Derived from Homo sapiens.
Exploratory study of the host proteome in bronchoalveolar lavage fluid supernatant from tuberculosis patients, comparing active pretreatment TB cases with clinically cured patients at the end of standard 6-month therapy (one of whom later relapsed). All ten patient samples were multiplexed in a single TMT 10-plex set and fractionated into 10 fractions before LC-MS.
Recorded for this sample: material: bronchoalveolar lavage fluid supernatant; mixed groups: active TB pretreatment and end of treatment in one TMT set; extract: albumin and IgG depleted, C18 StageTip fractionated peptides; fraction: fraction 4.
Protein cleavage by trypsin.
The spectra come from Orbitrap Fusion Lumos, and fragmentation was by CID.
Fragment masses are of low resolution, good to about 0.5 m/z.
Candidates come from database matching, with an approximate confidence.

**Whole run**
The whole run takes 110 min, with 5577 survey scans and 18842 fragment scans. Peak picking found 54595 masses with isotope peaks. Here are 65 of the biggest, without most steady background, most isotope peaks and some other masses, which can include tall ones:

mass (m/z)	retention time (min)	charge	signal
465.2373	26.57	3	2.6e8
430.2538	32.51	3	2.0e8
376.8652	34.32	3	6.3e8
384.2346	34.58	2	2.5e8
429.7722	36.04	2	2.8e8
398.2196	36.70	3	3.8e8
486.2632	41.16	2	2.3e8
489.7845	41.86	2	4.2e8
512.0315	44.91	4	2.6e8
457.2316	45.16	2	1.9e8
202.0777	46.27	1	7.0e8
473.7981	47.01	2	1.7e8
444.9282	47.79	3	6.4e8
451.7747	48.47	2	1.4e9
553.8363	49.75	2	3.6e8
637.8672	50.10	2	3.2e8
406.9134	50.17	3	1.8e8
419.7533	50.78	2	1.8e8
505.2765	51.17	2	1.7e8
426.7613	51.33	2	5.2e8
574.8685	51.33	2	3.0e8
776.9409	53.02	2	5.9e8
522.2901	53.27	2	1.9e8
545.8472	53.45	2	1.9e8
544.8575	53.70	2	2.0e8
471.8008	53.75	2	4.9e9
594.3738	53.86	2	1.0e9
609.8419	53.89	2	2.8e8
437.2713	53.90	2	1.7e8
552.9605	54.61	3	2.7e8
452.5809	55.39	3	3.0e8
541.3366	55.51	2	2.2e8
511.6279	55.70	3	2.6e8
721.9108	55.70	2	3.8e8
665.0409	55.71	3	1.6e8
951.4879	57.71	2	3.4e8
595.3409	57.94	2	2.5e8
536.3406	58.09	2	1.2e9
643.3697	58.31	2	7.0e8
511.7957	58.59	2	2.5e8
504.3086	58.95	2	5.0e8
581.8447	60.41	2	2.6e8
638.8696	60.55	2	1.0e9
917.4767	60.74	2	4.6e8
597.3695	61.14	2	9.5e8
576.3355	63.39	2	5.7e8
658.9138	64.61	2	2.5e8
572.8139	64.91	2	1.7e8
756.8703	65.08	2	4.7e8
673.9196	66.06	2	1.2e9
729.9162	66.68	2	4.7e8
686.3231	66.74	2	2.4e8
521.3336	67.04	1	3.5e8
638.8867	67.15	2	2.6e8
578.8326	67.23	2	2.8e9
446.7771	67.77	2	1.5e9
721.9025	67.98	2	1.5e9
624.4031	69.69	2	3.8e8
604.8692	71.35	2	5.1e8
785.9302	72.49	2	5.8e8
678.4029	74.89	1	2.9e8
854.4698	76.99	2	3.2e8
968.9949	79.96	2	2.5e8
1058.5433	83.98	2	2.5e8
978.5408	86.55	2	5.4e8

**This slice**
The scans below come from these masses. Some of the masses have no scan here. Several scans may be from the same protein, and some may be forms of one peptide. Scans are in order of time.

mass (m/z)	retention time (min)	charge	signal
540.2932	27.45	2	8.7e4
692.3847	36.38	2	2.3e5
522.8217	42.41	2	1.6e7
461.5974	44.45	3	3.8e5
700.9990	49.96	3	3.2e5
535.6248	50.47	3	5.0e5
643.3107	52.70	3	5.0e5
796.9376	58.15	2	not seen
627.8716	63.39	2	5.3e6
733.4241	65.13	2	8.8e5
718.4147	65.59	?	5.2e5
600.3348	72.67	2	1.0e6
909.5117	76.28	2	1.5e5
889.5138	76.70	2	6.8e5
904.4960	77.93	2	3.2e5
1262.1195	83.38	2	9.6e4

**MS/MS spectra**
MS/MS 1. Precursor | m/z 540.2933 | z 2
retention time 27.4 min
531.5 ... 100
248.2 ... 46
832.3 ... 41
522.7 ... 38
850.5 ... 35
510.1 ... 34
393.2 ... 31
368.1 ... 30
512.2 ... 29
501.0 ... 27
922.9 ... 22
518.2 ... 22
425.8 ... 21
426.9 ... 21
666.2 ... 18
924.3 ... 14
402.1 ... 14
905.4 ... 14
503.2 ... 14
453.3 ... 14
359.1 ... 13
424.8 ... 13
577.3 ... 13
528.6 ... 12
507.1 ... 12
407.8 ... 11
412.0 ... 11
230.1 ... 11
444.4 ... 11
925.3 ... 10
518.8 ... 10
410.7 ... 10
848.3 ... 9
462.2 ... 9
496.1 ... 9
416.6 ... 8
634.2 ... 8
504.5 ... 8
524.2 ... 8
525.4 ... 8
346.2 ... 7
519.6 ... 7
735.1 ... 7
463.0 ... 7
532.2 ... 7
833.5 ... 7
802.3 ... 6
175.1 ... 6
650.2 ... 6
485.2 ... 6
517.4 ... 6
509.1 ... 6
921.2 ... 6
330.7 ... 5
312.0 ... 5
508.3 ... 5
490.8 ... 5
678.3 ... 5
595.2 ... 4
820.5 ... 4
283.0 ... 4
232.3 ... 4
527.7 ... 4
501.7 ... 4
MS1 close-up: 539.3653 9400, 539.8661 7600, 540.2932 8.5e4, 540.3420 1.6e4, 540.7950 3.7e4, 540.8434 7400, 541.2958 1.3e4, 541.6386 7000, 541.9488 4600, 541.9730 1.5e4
Sequence: (tmt)-EAM(ox)TRAR
Posterior probability: 55%
Alternatives: (tmt)-DDFAARR - 5%; something else - 40%
The fragments do not clearly separate these candidates.
Ions assigned (top candidate): 175.1 -> y(1); 359.1 -> b(1); 402.1 -> y(3) or a(2); 453.3 -> b(6)++; 485.2 -> y(4)-H2O; 503.2 -> y(4); 531.5 -> precursor-H2O++; 577.3 -> b(3); 678.3 -> b(4); 905.4 -> b(6)

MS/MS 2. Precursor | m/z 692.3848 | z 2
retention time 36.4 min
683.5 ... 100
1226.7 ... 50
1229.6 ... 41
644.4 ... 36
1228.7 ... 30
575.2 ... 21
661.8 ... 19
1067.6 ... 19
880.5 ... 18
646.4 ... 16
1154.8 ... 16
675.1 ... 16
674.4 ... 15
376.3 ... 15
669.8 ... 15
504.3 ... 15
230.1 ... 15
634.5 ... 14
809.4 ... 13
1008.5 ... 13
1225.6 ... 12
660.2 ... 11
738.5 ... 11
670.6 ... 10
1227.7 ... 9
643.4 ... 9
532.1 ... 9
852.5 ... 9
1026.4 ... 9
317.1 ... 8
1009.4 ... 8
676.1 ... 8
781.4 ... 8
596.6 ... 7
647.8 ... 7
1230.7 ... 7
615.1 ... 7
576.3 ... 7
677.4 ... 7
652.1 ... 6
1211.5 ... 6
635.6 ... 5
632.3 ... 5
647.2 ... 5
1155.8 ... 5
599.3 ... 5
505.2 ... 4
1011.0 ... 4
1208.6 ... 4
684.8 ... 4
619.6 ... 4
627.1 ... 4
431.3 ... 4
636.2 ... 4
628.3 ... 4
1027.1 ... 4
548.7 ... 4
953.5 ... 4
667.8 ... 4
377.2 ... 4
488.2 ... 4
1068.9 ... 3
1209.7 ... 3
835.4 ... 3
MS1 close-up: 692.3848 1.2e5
Sequence: (tmt)-SGGTNYAQK(tmt)
Posterior probability: 99%
Protein: Immunoglobulin heavy variable 1-2 (IGHV1-2, P23083)
Ions assigned: 317.1 -> b(1); 376.3 -> y(1); 377.2 -> y(1) isotope; 431.3 -> b(3); 504.3 -> y(2); 505.2 -> y(2) isotope; 575.2 -> y(3); 576.3 -> y(3) isotope; 646.4 -> b(5); 647.2 -> b(5) isotope; 683.5 -> precursor-H2O++; 738.5 -> y(4); 781.4 -> a(6); 809.4 -> b(6); 835.4 -> y(5)-NH3; 852.5 -> y(5); 880.5 -> b(7); 953.5 -> y(6); 1008.5 -> b(8); 1009.4 -> b(8) isotope; 1067.6 -> y(8)

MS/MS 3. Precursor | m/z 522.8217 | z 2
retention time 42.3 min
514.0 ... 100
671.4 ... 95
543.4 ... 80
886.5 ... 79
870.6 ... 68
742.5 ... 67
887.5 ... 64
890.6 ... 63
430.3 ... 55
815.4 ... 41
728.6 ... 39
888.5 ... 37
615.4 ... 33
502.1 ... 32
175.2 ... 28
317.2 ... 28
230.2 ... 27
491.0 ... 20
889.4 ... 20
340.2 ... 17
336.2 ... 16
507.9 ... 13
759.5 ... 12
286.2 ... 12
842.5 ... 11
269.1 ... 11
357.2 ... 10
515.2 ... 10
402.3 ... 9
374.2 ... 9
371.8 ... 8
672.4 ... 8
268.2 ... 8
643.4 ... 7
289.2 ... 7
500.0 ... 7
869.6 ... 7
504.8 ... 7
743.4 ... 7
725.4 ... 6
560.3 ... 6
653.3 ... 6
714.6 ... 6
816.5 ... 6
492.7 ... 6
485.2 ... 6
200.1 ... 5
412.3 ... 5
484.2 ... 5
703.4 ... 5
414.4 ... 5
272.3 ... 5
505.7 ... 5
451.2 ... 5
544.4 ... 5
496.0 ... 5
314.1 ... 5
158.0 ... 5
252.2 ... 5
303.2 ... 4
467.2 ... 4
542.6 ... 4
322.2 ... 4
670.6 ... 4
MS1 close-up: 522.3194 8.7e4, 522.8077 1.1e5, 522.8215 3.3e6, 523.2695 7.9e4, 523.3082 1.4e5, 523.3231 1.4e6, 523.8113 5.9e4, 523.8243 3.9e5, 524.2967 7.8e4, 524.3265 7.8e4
Sequence: (tmt)-SLIQAQR
Posterior probability: 99%
Protein: 6-phosphogluconate dehydrogenase, decarboxylating (PGD, P52209)
Ions assigned: 158.0 -> y(1)-NH3; 175.2 -> y(1); 286.2 -> y(2)-NH3; 289.2 -> a(1); 303.2 -> y(2); 317.2 -> b(1); 357.2 -> y(3)-NH3; 374.2 -> y(3); 402.3 -> a(2); 412.3 -> b(2)-H2O; 430.3 -> b(2); 484.2 -> y(4)-H2O; 485.2 -> y(4)-NH3; 502.1 -> y(4); 514.0 -> precursor-H2O++; 515.2 -> a(3); 543.4 -> b(3); 544.4 -> b(3) isotope; 615.4 -> y(5); 671.4 -> b(4); 672.4 -> b(4) isotope; 725.4 -> b(5)-NH3; 728.6 -> y(6); 742.5 -> b(5); 743.4 -> b(5) isotope; 870.6 -> b(6)

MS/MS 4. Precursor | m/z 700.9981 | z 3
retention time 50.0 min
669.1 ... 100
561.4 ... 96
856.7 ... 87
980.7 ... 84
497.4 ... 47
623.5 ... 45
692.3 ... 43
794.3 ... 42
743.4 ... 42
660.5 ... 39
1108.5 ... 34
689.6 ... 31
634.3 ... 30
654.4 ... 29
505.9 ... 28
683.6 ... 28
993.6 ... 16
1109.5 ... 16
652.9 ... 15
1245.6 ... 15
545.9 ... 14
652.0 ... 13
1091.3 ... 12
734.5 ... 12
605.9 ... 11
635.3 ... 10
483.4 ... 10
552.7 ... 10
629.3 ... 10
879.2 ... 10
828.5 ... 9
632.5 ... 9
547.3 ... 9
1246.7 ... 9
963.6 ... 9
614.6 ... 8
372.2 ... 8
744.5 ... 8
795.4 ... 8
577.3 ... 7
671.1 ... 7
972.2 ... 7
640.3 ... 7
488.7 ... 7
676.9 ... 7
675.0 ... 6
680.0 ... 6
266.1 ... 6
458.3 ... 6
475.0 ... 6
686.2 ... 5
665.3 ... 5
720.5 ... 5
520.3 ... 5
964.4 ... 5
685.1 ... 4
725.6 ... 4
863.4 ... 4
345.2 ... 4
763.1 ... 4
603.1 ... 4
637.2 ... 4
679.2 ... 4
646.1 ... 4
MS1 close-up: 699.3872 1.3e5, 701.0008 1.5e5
Sequence: (tmt)-DLGNNIHQWC(cam)GSNSNR
Posterior probability: 99%
Protein: Gelsolin (GSN, P06396)
Ions assigned: 345.2 -> b(1); 458.3 -> b(2); 497.4 -> b(7)++ or b(3)-H2O; 545.9 -> y(9)-H2O++; 561.4 -> b(8)++; 577.3 -> y(5); 623.5 -> y(10)++; 629.3 -> b(4); 634.3 -> y(6); 635.3 -> y(6) isotope; 654.4 -> b(9)++; 680.0 -> y(11)++; 734.5 -> b(10)++; 743.4 -> b(5); 744.5 -> b(5) isotope; 763.1 -> b(11)++; 794.3 -> y(7); 795.4 -> y(7) isotope; 828.5 -> a(6); 856.7 -> b(6); 863.4 -> b(13)++; 879.2 -> y(15)++; 993.6 -> b(7); 1108.5 -> y(9); 1109.5 -> y(9) isotope; 1245.6 -> y(10); 1246.7 -> y(10) isotope

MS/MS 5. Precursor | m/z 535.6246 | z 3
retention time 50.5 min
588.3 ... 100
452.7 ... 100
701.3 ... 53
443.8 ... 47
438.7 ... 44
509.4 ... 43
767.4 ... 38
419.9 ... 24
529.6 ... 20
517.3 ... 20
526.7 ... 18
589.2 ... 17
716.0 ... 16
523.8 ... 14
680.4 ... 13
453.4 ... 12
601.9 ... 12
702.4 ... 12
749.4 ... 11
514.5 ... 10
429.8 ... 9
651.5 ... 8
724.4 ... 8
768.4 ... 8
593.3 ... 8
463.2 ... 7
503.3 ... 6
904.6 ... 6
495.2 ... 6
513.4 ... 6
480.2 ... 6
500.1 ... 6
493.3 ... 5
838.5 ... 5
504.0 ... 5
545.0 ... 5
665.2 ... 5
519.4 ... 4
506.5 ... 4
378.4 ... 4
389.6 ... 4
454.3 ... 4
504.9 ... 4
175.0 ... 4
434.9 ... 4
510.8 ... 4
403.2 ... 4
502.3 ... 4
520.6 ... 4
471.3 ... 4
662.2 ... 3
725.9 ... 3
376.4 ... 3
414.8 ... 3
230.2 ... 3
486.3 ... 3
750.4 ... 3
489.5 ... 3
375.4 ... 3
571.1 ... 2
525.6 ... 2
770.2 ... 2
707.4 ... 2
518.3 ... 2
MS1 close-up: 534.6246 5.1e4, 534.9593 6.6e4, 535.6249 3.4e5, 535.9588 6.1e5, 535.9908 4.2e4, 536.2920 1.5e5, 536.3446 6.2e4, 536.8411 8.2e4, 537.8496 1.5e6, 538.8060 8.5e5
Sequence: (tmt)-SYLSSHIANVER
Posterior probability: 99%
Protein: Gelsolin (GSN, P06396)
Ions assigned: 175.0 -> y(1); 403.2 -> y(3); 419.9 -> y(7)++; 443.8 -> b(6)-H2O++; 452.7 -> b(6)++; 480.2 -> b(2); 509.4 -> b(7)++; 517.3 -> y(4); 518.3 -> y(4) isotope; 529.6 -> precursor-H2O+++; 545.0 -> b(8)++; 588.3 -> y(5); 589.2 -> y(5) isotope; 593.3 -> b(3); 601.9 -> b(9)++; 651.5 -> b(10)++; 680.4 -> b(4); 701.3 -> y(6); 702.4 -> y(6) isotope; 716.0 -> b(11)++; 749.4 -> b(5)-H2O; 750.4 -> b(5)-H2O isotope; 767.4 -> b(5); 768.4 -> b(5) isotope; 838.5 -> y(7); 904.6 -> b(6)

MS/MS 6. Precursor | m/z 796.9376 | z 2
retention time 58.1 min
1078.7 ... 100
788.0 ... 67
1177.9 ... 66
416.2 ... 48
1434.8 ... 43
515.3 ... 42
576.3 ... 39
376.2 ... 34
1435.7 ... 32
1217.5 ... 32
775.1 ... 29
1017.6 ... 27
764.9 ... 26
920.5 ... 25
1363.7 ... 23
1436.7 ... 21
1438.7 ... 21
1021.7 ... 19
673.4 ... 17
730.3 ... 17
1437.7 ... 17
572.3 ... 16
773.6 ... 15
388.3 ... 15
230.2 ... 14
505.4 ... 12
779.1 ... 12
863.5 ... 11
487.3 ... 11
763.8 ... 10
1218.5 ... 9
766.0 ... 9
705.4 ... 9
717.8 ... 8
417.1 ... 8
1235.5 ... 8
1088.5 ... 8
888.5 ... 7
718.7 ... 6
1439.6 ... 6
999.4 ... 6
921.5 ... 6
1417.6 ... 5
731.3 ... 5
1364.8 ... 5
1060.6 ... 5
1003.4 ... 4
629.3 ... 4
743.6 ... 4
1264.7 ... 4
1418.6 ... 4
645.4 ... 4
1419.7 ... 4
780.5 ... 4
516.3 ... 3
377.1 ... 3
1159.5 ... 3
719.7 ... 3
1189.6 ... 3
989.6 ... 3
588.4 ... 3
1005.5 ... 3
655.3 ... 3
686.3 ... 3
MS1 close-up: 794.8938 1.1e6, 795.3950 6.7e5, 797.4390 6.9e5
Sequence: (tmt)-WVGTGASEAEK(tmt)
Posterior probability: 99%
Protein: Gelsolin (GSN, P06396)
Ions assigned: 376.2 -> y(1); 377.1 -> y(1) isotope; 388.3 -> a(1); 416.2 -> b(1); 417.1 -> b(1) isotope; 487.3 -> a(2) or y(2)-H2O; 505.4 -> y(2); 515.3 -> b(2); 516.3 -> b(2) isotope; 572.3 -> b(3); 576.3 -> y(3); 645.4 -> a(4); 655.3 -> b(4)-H2O; 673.4 -> b(4); 705.4 -> y(4); 730.3 -> b(5); 731.3 -> b(5) isotope; 788.0 -> precursor-H2O++; 863.5 -> y(6); 888.5 -> b(7); 920.5 -> y(7); 921.5 -> y(7) isotope; 999.4 -> b(8)-H2O; 1003.4 -> y(8)-H2O; 1017.6 -> b(8); 1021.7 -> y(8); 1078.7 -> y(9); 1088.5 -> b(9); 1189.6 -> a(10); 1217.5 -> b(10); 1218.5 -> b(10) isotope

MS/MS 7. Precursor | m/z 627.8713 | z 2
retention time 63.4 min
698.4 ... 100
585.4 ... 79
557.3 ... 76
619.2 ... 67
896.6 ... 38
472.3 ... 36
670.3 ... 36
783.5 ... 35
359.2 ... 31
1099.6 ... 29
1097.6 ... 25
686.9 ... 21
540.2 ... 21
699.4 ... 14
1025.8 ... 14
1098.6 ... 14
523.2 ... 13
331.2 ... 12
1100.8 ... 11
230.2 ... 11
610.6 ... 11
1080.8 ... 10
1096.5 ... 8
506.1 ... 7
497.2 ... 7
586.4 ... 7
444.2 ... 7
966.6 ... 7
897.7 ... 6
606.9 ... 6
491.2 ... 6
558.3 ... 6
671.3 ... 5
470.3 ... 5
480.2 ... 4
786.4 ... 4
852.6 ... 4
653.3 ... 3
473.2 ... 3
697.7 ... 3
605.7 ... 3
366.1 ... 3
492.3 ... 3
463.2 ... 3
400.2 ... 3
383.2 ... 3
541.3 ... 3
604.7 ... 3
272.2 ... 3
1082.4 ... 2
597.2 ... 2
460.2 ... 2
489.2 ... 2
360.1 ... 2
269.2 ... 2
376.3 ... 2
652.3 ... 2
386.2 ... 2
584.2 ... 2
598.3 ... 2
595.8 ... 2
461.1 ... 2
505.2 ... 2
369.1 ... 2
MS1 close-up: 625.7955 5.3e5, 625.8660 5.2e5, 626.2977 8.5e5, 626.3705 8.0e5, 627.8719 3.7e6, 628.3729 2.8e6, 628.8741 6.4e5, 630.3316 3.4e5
Sequence: (tmt)-ELLLPGNNR
Posterior probability: 99%
Protein: Intercellular adhesion molecule 1 (ICAM1, P05362)
Ions assigned: 272.2 -> y(2)-NH3; 331.2 -> a(1); 359.2 -> b(1); 360.1 -> b(1) isotope; 444.2 -> a(2); 460.2 -> y(4); 472.3 -> b(2); 473.2 -> b(2) isotope; 540.2 -> y(5)-NH3; 541.3 -> y(5)-NH3 isotope; 557.3 -> y(5); 558.3 -> y(5) isotope; 585.4 -> b(3); 586.4 -> b(3) isotope; 619.2 -> precursor-H2O++; 653.3 -> y(6)-NH3; 670.3 -> y(6); 671.3 -> y(6) isotope; 698.4 -> b(4); 699.4 -> b(4) isotope; 783.5 -> y(7); 852.6 -> b(6); 896.6 -> y(8); 897.7 -> y(8) isotope; 966.6 -> b(7); 1080.8 -> b(8)

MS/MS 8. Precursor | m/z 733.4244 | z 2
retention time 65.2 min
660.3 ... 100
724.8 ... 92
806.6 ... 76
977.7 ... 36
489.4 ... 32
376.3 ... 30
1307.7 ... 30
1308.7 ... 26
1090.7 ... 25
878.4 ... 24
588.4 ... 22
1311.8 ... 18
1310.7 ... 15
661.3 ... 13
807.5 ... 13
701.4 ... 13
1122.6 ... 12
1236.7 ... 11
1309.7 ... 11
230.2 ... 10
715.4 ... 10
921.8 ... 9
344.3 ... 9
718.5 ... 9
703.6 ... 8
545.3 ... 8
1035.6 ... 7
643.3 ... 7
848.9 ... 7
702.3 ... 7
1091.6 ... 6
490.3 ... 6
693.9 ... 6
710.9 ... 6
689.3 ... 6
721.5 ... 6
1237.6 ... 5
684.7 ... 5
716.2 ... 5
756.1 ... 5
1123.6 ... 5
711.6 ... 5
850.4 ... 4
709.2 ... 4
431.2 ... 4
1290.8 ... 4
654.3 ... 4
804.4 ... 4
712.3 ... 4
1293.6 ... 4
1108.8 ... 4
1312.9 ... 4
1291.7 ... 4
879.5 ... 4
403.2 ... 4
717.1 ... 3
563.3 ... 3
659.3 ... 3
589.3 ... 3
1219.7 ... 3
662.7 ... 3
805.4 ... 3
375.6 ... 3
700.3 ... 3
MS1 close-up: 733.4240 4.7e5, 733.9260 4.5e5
Sequence: (tmt)-NSNDAFVLK(tmt)
Posterior probability: 98%
Protein: Gelsolin (GSN, P06396)
Ions assigned: 344.3 -> b(1); 376.3 -> y(1); 431.2 -> b(2); 489.4 -> y(2); 490.3 -> y(2) isotope; 545.3 -> b(3); 588.4 -> y(3); 589.3 -> y(3) isotope; 643.3 -> b(4)-NH3; 660.3 -> b(4); 661.3 -> b(4) isotope; 718.5 -> y(4)-NH3; 724.8 -> precursor-H2O++; 806.6 -> y(5); 807.5 -> y(5) isotope; 878.4 -> b(6); 879.5 -> b(6) isotope; 921.8 -> y(6); 977.7 -> b(7); 1035.6 -> y(7); 1090.7 -> b(8); 1091.6 -> b(8) isotope; 1122.6 -> y(8); 1123.6 -> y(8) isotope

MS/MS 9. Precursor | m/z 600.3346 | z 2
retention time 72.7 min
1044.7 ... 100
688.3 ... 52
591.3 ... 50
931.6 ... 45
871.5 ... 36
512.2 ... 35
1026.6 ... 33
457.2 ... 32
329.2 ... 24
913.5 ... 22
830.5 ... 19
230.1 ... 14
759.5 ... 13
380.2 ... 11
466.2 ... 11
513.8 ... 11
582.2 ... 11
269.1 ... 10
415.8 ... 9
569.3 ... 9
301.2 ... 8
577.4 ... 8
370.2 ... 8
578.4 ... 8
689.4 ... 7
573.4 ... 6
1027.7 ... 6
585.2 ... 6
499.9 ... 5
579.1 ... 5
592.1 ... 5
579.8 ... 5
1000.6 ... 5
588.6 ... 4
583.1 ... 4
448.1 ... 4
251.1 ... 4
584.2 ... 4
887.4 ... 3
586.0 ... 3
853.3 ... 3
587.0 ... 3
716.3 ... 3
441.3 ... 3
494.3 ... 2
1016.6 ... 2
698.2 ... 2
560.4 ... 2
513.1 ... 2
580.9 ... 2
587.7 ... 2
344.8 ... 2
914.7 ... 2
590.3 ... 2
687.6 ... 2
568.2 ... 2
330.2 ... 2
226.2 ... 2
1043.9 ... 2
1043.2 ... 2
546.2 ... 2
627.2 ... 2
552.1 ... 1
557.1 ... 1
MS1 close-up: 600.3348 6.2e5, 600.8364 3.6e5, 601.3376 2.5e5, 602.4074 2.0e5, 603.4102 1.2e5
Sequence: (tmt)-VPFDAATLH
Posterior probability: 99%
Protein: Gelsolin (GSN, P06396)
Ions assigned: 251.1 -> y(2)-H2O; 269.1 -> y(2); 301.2 -> a(1); 329.2 -> b(1); 370.2 -> y(3); 441.3 -> y(4); 494.3 -> y(5)-H2O; 512.2 -> y(5); 513.1 -> y(5) isotope; 573.4 -> b(3); 591.3 -> precursor-H2O++; 688.3 -> b(4); 689.4 -> b(4) isotope; 759.5 -> b(5); 830.5 -> b(6); 853.3 -> y(8)-H2O; 871.5 -> y(8); 913.5 -> b(7)-H2O; 914.7 -> b(7)-H2O isotope; 931.6 -> b(7); 1016.6 -> a(8); 1026.6 -> b(8)-H2O; 1027.7 -> b(8)-H2O isotope; 1044.7 -> b(8)

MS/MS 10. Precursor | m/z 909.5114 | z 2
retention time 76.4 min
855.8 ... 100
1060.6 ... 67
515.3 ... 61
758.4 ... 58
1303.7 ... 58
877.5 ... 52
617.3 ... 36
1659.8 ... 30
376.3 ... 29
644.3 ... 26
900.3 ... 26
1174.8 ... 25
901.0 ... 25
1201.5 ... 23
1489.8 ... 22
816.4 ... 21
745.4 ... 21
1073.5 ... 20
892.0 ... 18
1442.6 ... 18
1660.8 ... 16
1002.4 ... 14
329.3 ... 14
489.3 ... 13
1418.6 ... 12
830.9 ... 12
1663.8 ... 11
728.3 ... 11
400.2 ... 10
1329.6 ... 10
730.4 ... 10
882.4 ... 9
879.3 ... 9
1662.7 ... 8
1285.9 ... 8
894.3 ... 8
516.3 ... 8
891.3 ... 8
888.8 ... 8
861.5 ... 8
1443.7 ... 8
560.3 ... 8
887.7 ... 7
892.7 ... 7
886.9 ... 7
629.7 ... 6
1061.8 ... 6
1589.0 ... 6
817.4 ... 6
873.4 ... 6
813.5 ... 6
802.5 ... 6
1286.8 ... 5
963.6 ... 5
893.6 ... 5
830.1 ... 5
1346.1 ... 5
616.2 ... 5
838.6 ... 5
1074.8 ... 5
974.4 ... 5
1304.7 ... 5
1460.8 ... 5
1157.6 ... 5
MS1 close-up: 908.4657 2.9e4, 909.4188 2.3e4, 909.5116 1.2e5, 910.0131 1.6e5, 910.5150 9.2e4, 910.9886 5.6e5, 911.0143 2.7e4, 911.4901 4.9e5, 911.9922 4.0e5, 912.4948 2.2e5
Sequence: (tmt)-VADENPFAQGALK(tmt)
Posterior probability: 99%
Protein: Gelsolin (GSN, P06396)
Ions assigned: 329.3 -> b(1); 376.3 -> y(1); 400.2 -> b(2); 489.3 -> y(2); 515.3 -> b(3); 516.3 -> b(3) isotope; 560.3 -> y(3); 616.2 -> a(4); 617.3 -> y(4); 644.3 -> b(4); 728.3 -> y(5)-NH3; 730.4 -> a(5); 745.4 -> y(5); 758.4 -> b(5); 816.4 -> y(6); 817.4 -> y(6) isotope; 900.3 -> precursor-H2O++; 963.6 -> y(7); 974.4 -> a(7); 1002.4 -> b(7); 1060.6 -> y(8); 1073.5 -> b(8); 1157.6 -> y(9)-NH3; 1174.8 -> y(9); 1201.5 -> b(9); 1303.7 -> y(10); 1304.7 -> y(10) isotope; 1329.6 -> b(11); 1418.6 -> y(11); 1442.6 -> b(12); 1443.7 -> b(12) isotope; 1489.8 -> y(12)

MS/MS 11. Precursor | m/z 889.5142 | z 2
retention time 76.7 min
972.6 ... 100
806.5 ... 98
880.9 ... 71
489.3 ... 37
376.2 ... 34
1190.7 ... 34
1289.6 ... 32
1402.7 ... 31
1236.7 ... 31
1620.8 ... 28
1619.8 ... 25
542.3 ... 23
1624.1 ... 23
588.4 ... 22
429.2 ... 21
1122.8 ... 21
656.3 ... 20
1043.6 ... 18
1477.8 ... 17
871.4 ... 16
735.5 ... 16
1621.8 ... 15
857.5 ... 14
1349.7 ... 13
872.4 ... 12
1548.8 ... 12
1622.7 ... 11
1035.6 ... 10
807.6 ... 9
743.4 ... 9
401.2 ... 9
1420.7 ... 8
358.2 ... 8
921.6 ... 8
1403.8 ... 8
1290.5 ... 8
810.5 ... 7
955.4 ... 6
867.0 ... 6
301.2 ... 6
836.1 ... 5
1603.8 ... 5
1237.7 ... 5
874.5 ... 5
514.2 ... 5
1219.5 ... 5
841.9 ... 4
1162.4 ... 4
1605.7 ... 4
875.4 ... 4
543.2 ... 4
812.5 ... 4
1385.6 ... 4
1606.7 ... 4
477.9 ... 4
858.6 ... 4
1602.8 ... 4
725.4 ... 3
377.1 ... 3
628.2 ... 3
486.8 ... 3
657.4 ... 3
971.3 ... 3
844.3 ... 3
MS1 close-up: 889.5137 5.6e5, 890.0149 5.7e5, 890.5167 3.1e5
Relative to scan 8, this peptide measures about 312.18 Da heavier. Recurring here: scan 8's y(1), y(2), y(3), y(5), y(6), y(7) and y(8). Moved by the same mass: that scan's b(1) to 656.3 (b(5) here), b(2) to 743.4 (b(6) here), b(3) to 857.5 (b(7) here), b(4) to 972.6 (b(8) here), b(6) to 1190.7 (b(10) here).
Sequence: (tmt)-AGALNSNDAFVLK(tmt)
Posterior probability: 99%
Protein: Gelsolin (GSN, P06396)
Ions assigned: 301.2 -> b(1); 358.2 -> b(2); 376.2 -> y(1); 377.1 -> y(1) isotope; 401.2 -> a(3); 429.2 -> b(3); 489.3 -> y(2); 514.2 -> a(4); 542.3 -> b(4); 543.2 -> b(4) isotope; 588.4 -> y(3); 656.3 -> b(5); 657.4 -> b(5) isotope; 725.4 -> b(6)-H2O; 735.5 -> y(4); 743.4 -> b(6); 806.5 -> y(5); 807.6 -> y(5) isotope; 857.5 -> b(7); 858.6 -> b(7) isotope; 880.9 -> precursor-H2O++; 921.6 -> y(6); 955.4 -> b(8)-NH3; 972.6 -> b(8); 1035.6 -> y(7); 1043.6 -> b(9); 1122.8 -> y(8); 1190.7 -> b(10); 1236.7 -> y(9); 1237.7 -> y(9) isotope; 1289.6 -> b(11); 1290.5 -> b(11) isotope; 1349.7 -> y(10); 1385.6 -> b(12)-NH3; 1402.7 -> b(12); 1403.8 -> b(12) isotope; 1420.7 -> y(11); 1477.8 -> y(12)

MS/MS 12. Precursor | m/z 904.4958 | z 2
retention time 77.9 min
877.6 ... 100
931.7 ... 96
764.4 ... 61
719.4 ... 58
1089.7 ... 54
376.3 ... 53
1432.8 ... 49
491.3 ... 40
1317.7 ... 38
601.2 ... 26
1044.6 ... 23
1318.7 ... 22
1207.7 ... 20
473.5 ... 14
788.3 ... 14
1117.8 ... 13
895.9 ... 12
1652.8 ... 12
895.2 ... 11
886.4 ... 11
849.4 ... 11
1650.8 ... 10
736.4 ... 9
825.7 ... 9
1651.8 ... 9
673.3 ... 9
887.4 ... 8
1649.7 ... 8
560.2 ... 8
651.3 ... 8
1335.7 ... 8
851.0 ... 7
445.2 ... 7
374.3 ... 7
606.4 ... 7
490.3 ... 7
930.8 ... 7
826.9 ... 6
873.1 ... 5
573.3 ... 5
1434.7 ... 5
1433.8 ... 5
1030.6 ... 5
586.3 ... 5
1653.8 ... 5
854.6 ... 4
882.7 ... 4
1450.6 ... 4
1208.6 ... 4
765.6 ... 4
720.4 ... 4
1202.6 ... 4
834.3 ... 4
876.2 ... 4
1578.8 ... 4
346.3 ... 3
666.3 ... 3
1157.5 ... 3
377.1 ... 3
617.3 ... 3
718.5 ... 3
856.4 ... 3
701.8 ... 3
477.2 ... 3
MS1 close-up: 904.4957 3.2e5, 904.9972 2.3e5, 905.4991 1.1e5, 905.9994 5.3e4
Sequence: (tmt)-GSVQYLPDLDDK(tmt)
Posterior probability: 99%
Protein: Fetuin-B (FETUB, Q9UGM5)
Ions assigned: 346.3 -> a(2); 374.3 -> b(2); 376.3 -> y(1); 377.1 -> y(1) isotope; 445.2 -> a(3); 491.3 -> y(2); 601.2 -> b(4); 606.4 -> y(3); 719.4 -> y(4); 720.4 -> y(4) isotope; 736.4 -> a(5); 764.4 -> b(5); 765.6 -> b(5) isotope; 877.6 -> b(6); 931.7 -> y(6); 1044.6 -> y(7); 1089.7 -> b(8); 1202.6 -> b(9); 1207.7 -> y(8); 1208.6 -> y(8) isotope; 1317.7 -> b(10); 1335.7 -> y(9); 1432.8 -> b(11); 1433.8 -> b(11) isotope; 1434.7 -> y(10)

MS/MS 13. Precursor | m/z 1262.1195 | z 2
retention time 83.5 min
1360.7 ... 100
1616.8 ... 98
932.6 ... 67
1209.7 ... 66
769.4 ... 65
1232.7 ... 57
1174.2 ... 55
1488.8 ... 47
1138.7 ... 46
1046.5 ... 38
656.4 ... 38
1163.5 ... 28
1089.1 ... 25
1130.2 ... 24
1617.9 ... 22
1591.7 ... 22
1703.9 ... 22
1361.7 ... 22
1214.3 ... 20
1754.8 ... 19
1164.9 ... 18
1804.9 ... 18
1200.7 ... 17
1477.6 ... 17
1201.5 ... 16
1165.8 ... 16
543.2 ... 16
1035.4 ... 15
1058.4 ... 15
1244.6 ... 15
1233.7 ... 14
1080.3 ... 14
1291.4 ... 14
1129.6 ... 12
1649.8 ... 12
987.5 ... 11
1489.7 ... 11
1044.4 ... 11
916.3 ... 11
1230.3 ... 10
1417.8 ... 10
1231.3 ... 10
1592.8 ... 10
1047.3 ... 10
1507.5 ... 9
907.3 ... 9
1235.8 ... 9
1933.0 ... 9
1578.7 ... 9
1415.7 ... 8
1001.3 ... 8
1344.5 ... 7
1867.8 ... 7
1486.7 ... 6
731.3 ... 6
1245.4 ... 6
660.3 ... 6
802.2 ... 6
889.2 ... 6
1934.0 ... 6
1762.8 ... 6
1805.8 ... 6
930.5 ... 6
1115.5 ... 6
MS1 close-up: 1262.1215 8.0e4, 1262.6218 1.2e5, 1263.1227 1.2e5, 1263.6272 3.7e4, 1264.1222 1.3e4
Sequence: (tmt)-QGQIIYNWQGAQSTQDEVAAS
Posterior probability: 98%
Protein: Gelsolin (GSN, P06396)
Ions assigned: 543.2 -> b(3); 656.4 -> b(4); 769.4 -> b(5); 802.2 -> y(8)-H2O; 907.3 -> y(9); 932.6 -> b(6); 1035.4 -> y(10); 1046.5 -> b(7); 1047.3 -> b(7) isotope; 1163.5 -> y(12); 1232.7 -> b(8); 1233.7 -> b(8) isotope; 1291.4 -> y(13); 1360.7 -> b(9); 1361.7 -> b(9) isotope; 1417.8 -> b(10); 1477.6 -> y(14); 1488.8 -> b(11); 1489.7 -> b(11) isotope; 1591.7 -> y(15); 1592.8 -> y(15) isotope; 1616.8 -> b(12); 1617.9 -> b(12) isotope; 1703.9 -> b(13); 1754.8 -> y(16); 1804.9 -> b(14); 1805.8 -> b(14) isotope; 1867.8 -> y(17); 1933.0 -> b(15); 1934.0 -> b(15) isotope

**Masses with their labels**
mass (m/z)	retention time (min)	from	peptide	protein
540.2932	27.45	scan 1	(tmt)-EAM(ox)TRAR (uncertain)	-
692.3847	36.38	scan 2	(tmt)-SGGTNYAQK(tmt)	IGHV1-2
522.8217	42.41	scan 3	(tmt)-SLIQAQR	PGD
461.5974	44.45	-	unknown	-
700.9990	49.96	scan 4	(tmt)-DLGNNIHQWC(cam)GSNSNR	GSN
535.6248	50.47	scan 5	(tmt)-SYLSSHIANVER	GSN
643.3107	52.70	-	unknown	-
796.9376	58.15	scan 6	(tmt)-WVGTGASEAEK(tmt)	GSN
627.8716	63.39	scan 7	(tmt)-ELLLPGNNR	ICAM1
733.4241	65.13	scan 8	(tmt)-NSNDAFVLK(tmt)	GSN
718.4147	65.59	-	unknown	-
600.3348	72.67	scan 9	(tmt)-VPFDAATLH	GSN
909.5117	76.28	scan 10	(tmt)-VADENPFAQGALK(tmt)	GSN
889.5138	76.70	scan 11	(tmt)-AGALNSNDAFVLK(tmt)	GSN
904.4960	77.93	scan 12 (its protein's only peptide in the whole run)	(tmt)-GSVQYLPDLDDK(tmt)	FETUB (rests on one peptide)
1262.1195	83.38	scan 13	(tmt)-QGQIIYNWQGAQSTQDEVAAS	GSN

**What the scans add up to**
- Scans 4, 5, 6, 8, 9, 10, 11 and 13: 8 peptides of Gelsolin (GSN, P06396). These scans cover residues 219-234, 315-327, 408-428, 486-506, 585-597 and 605-615 of its 782 residues.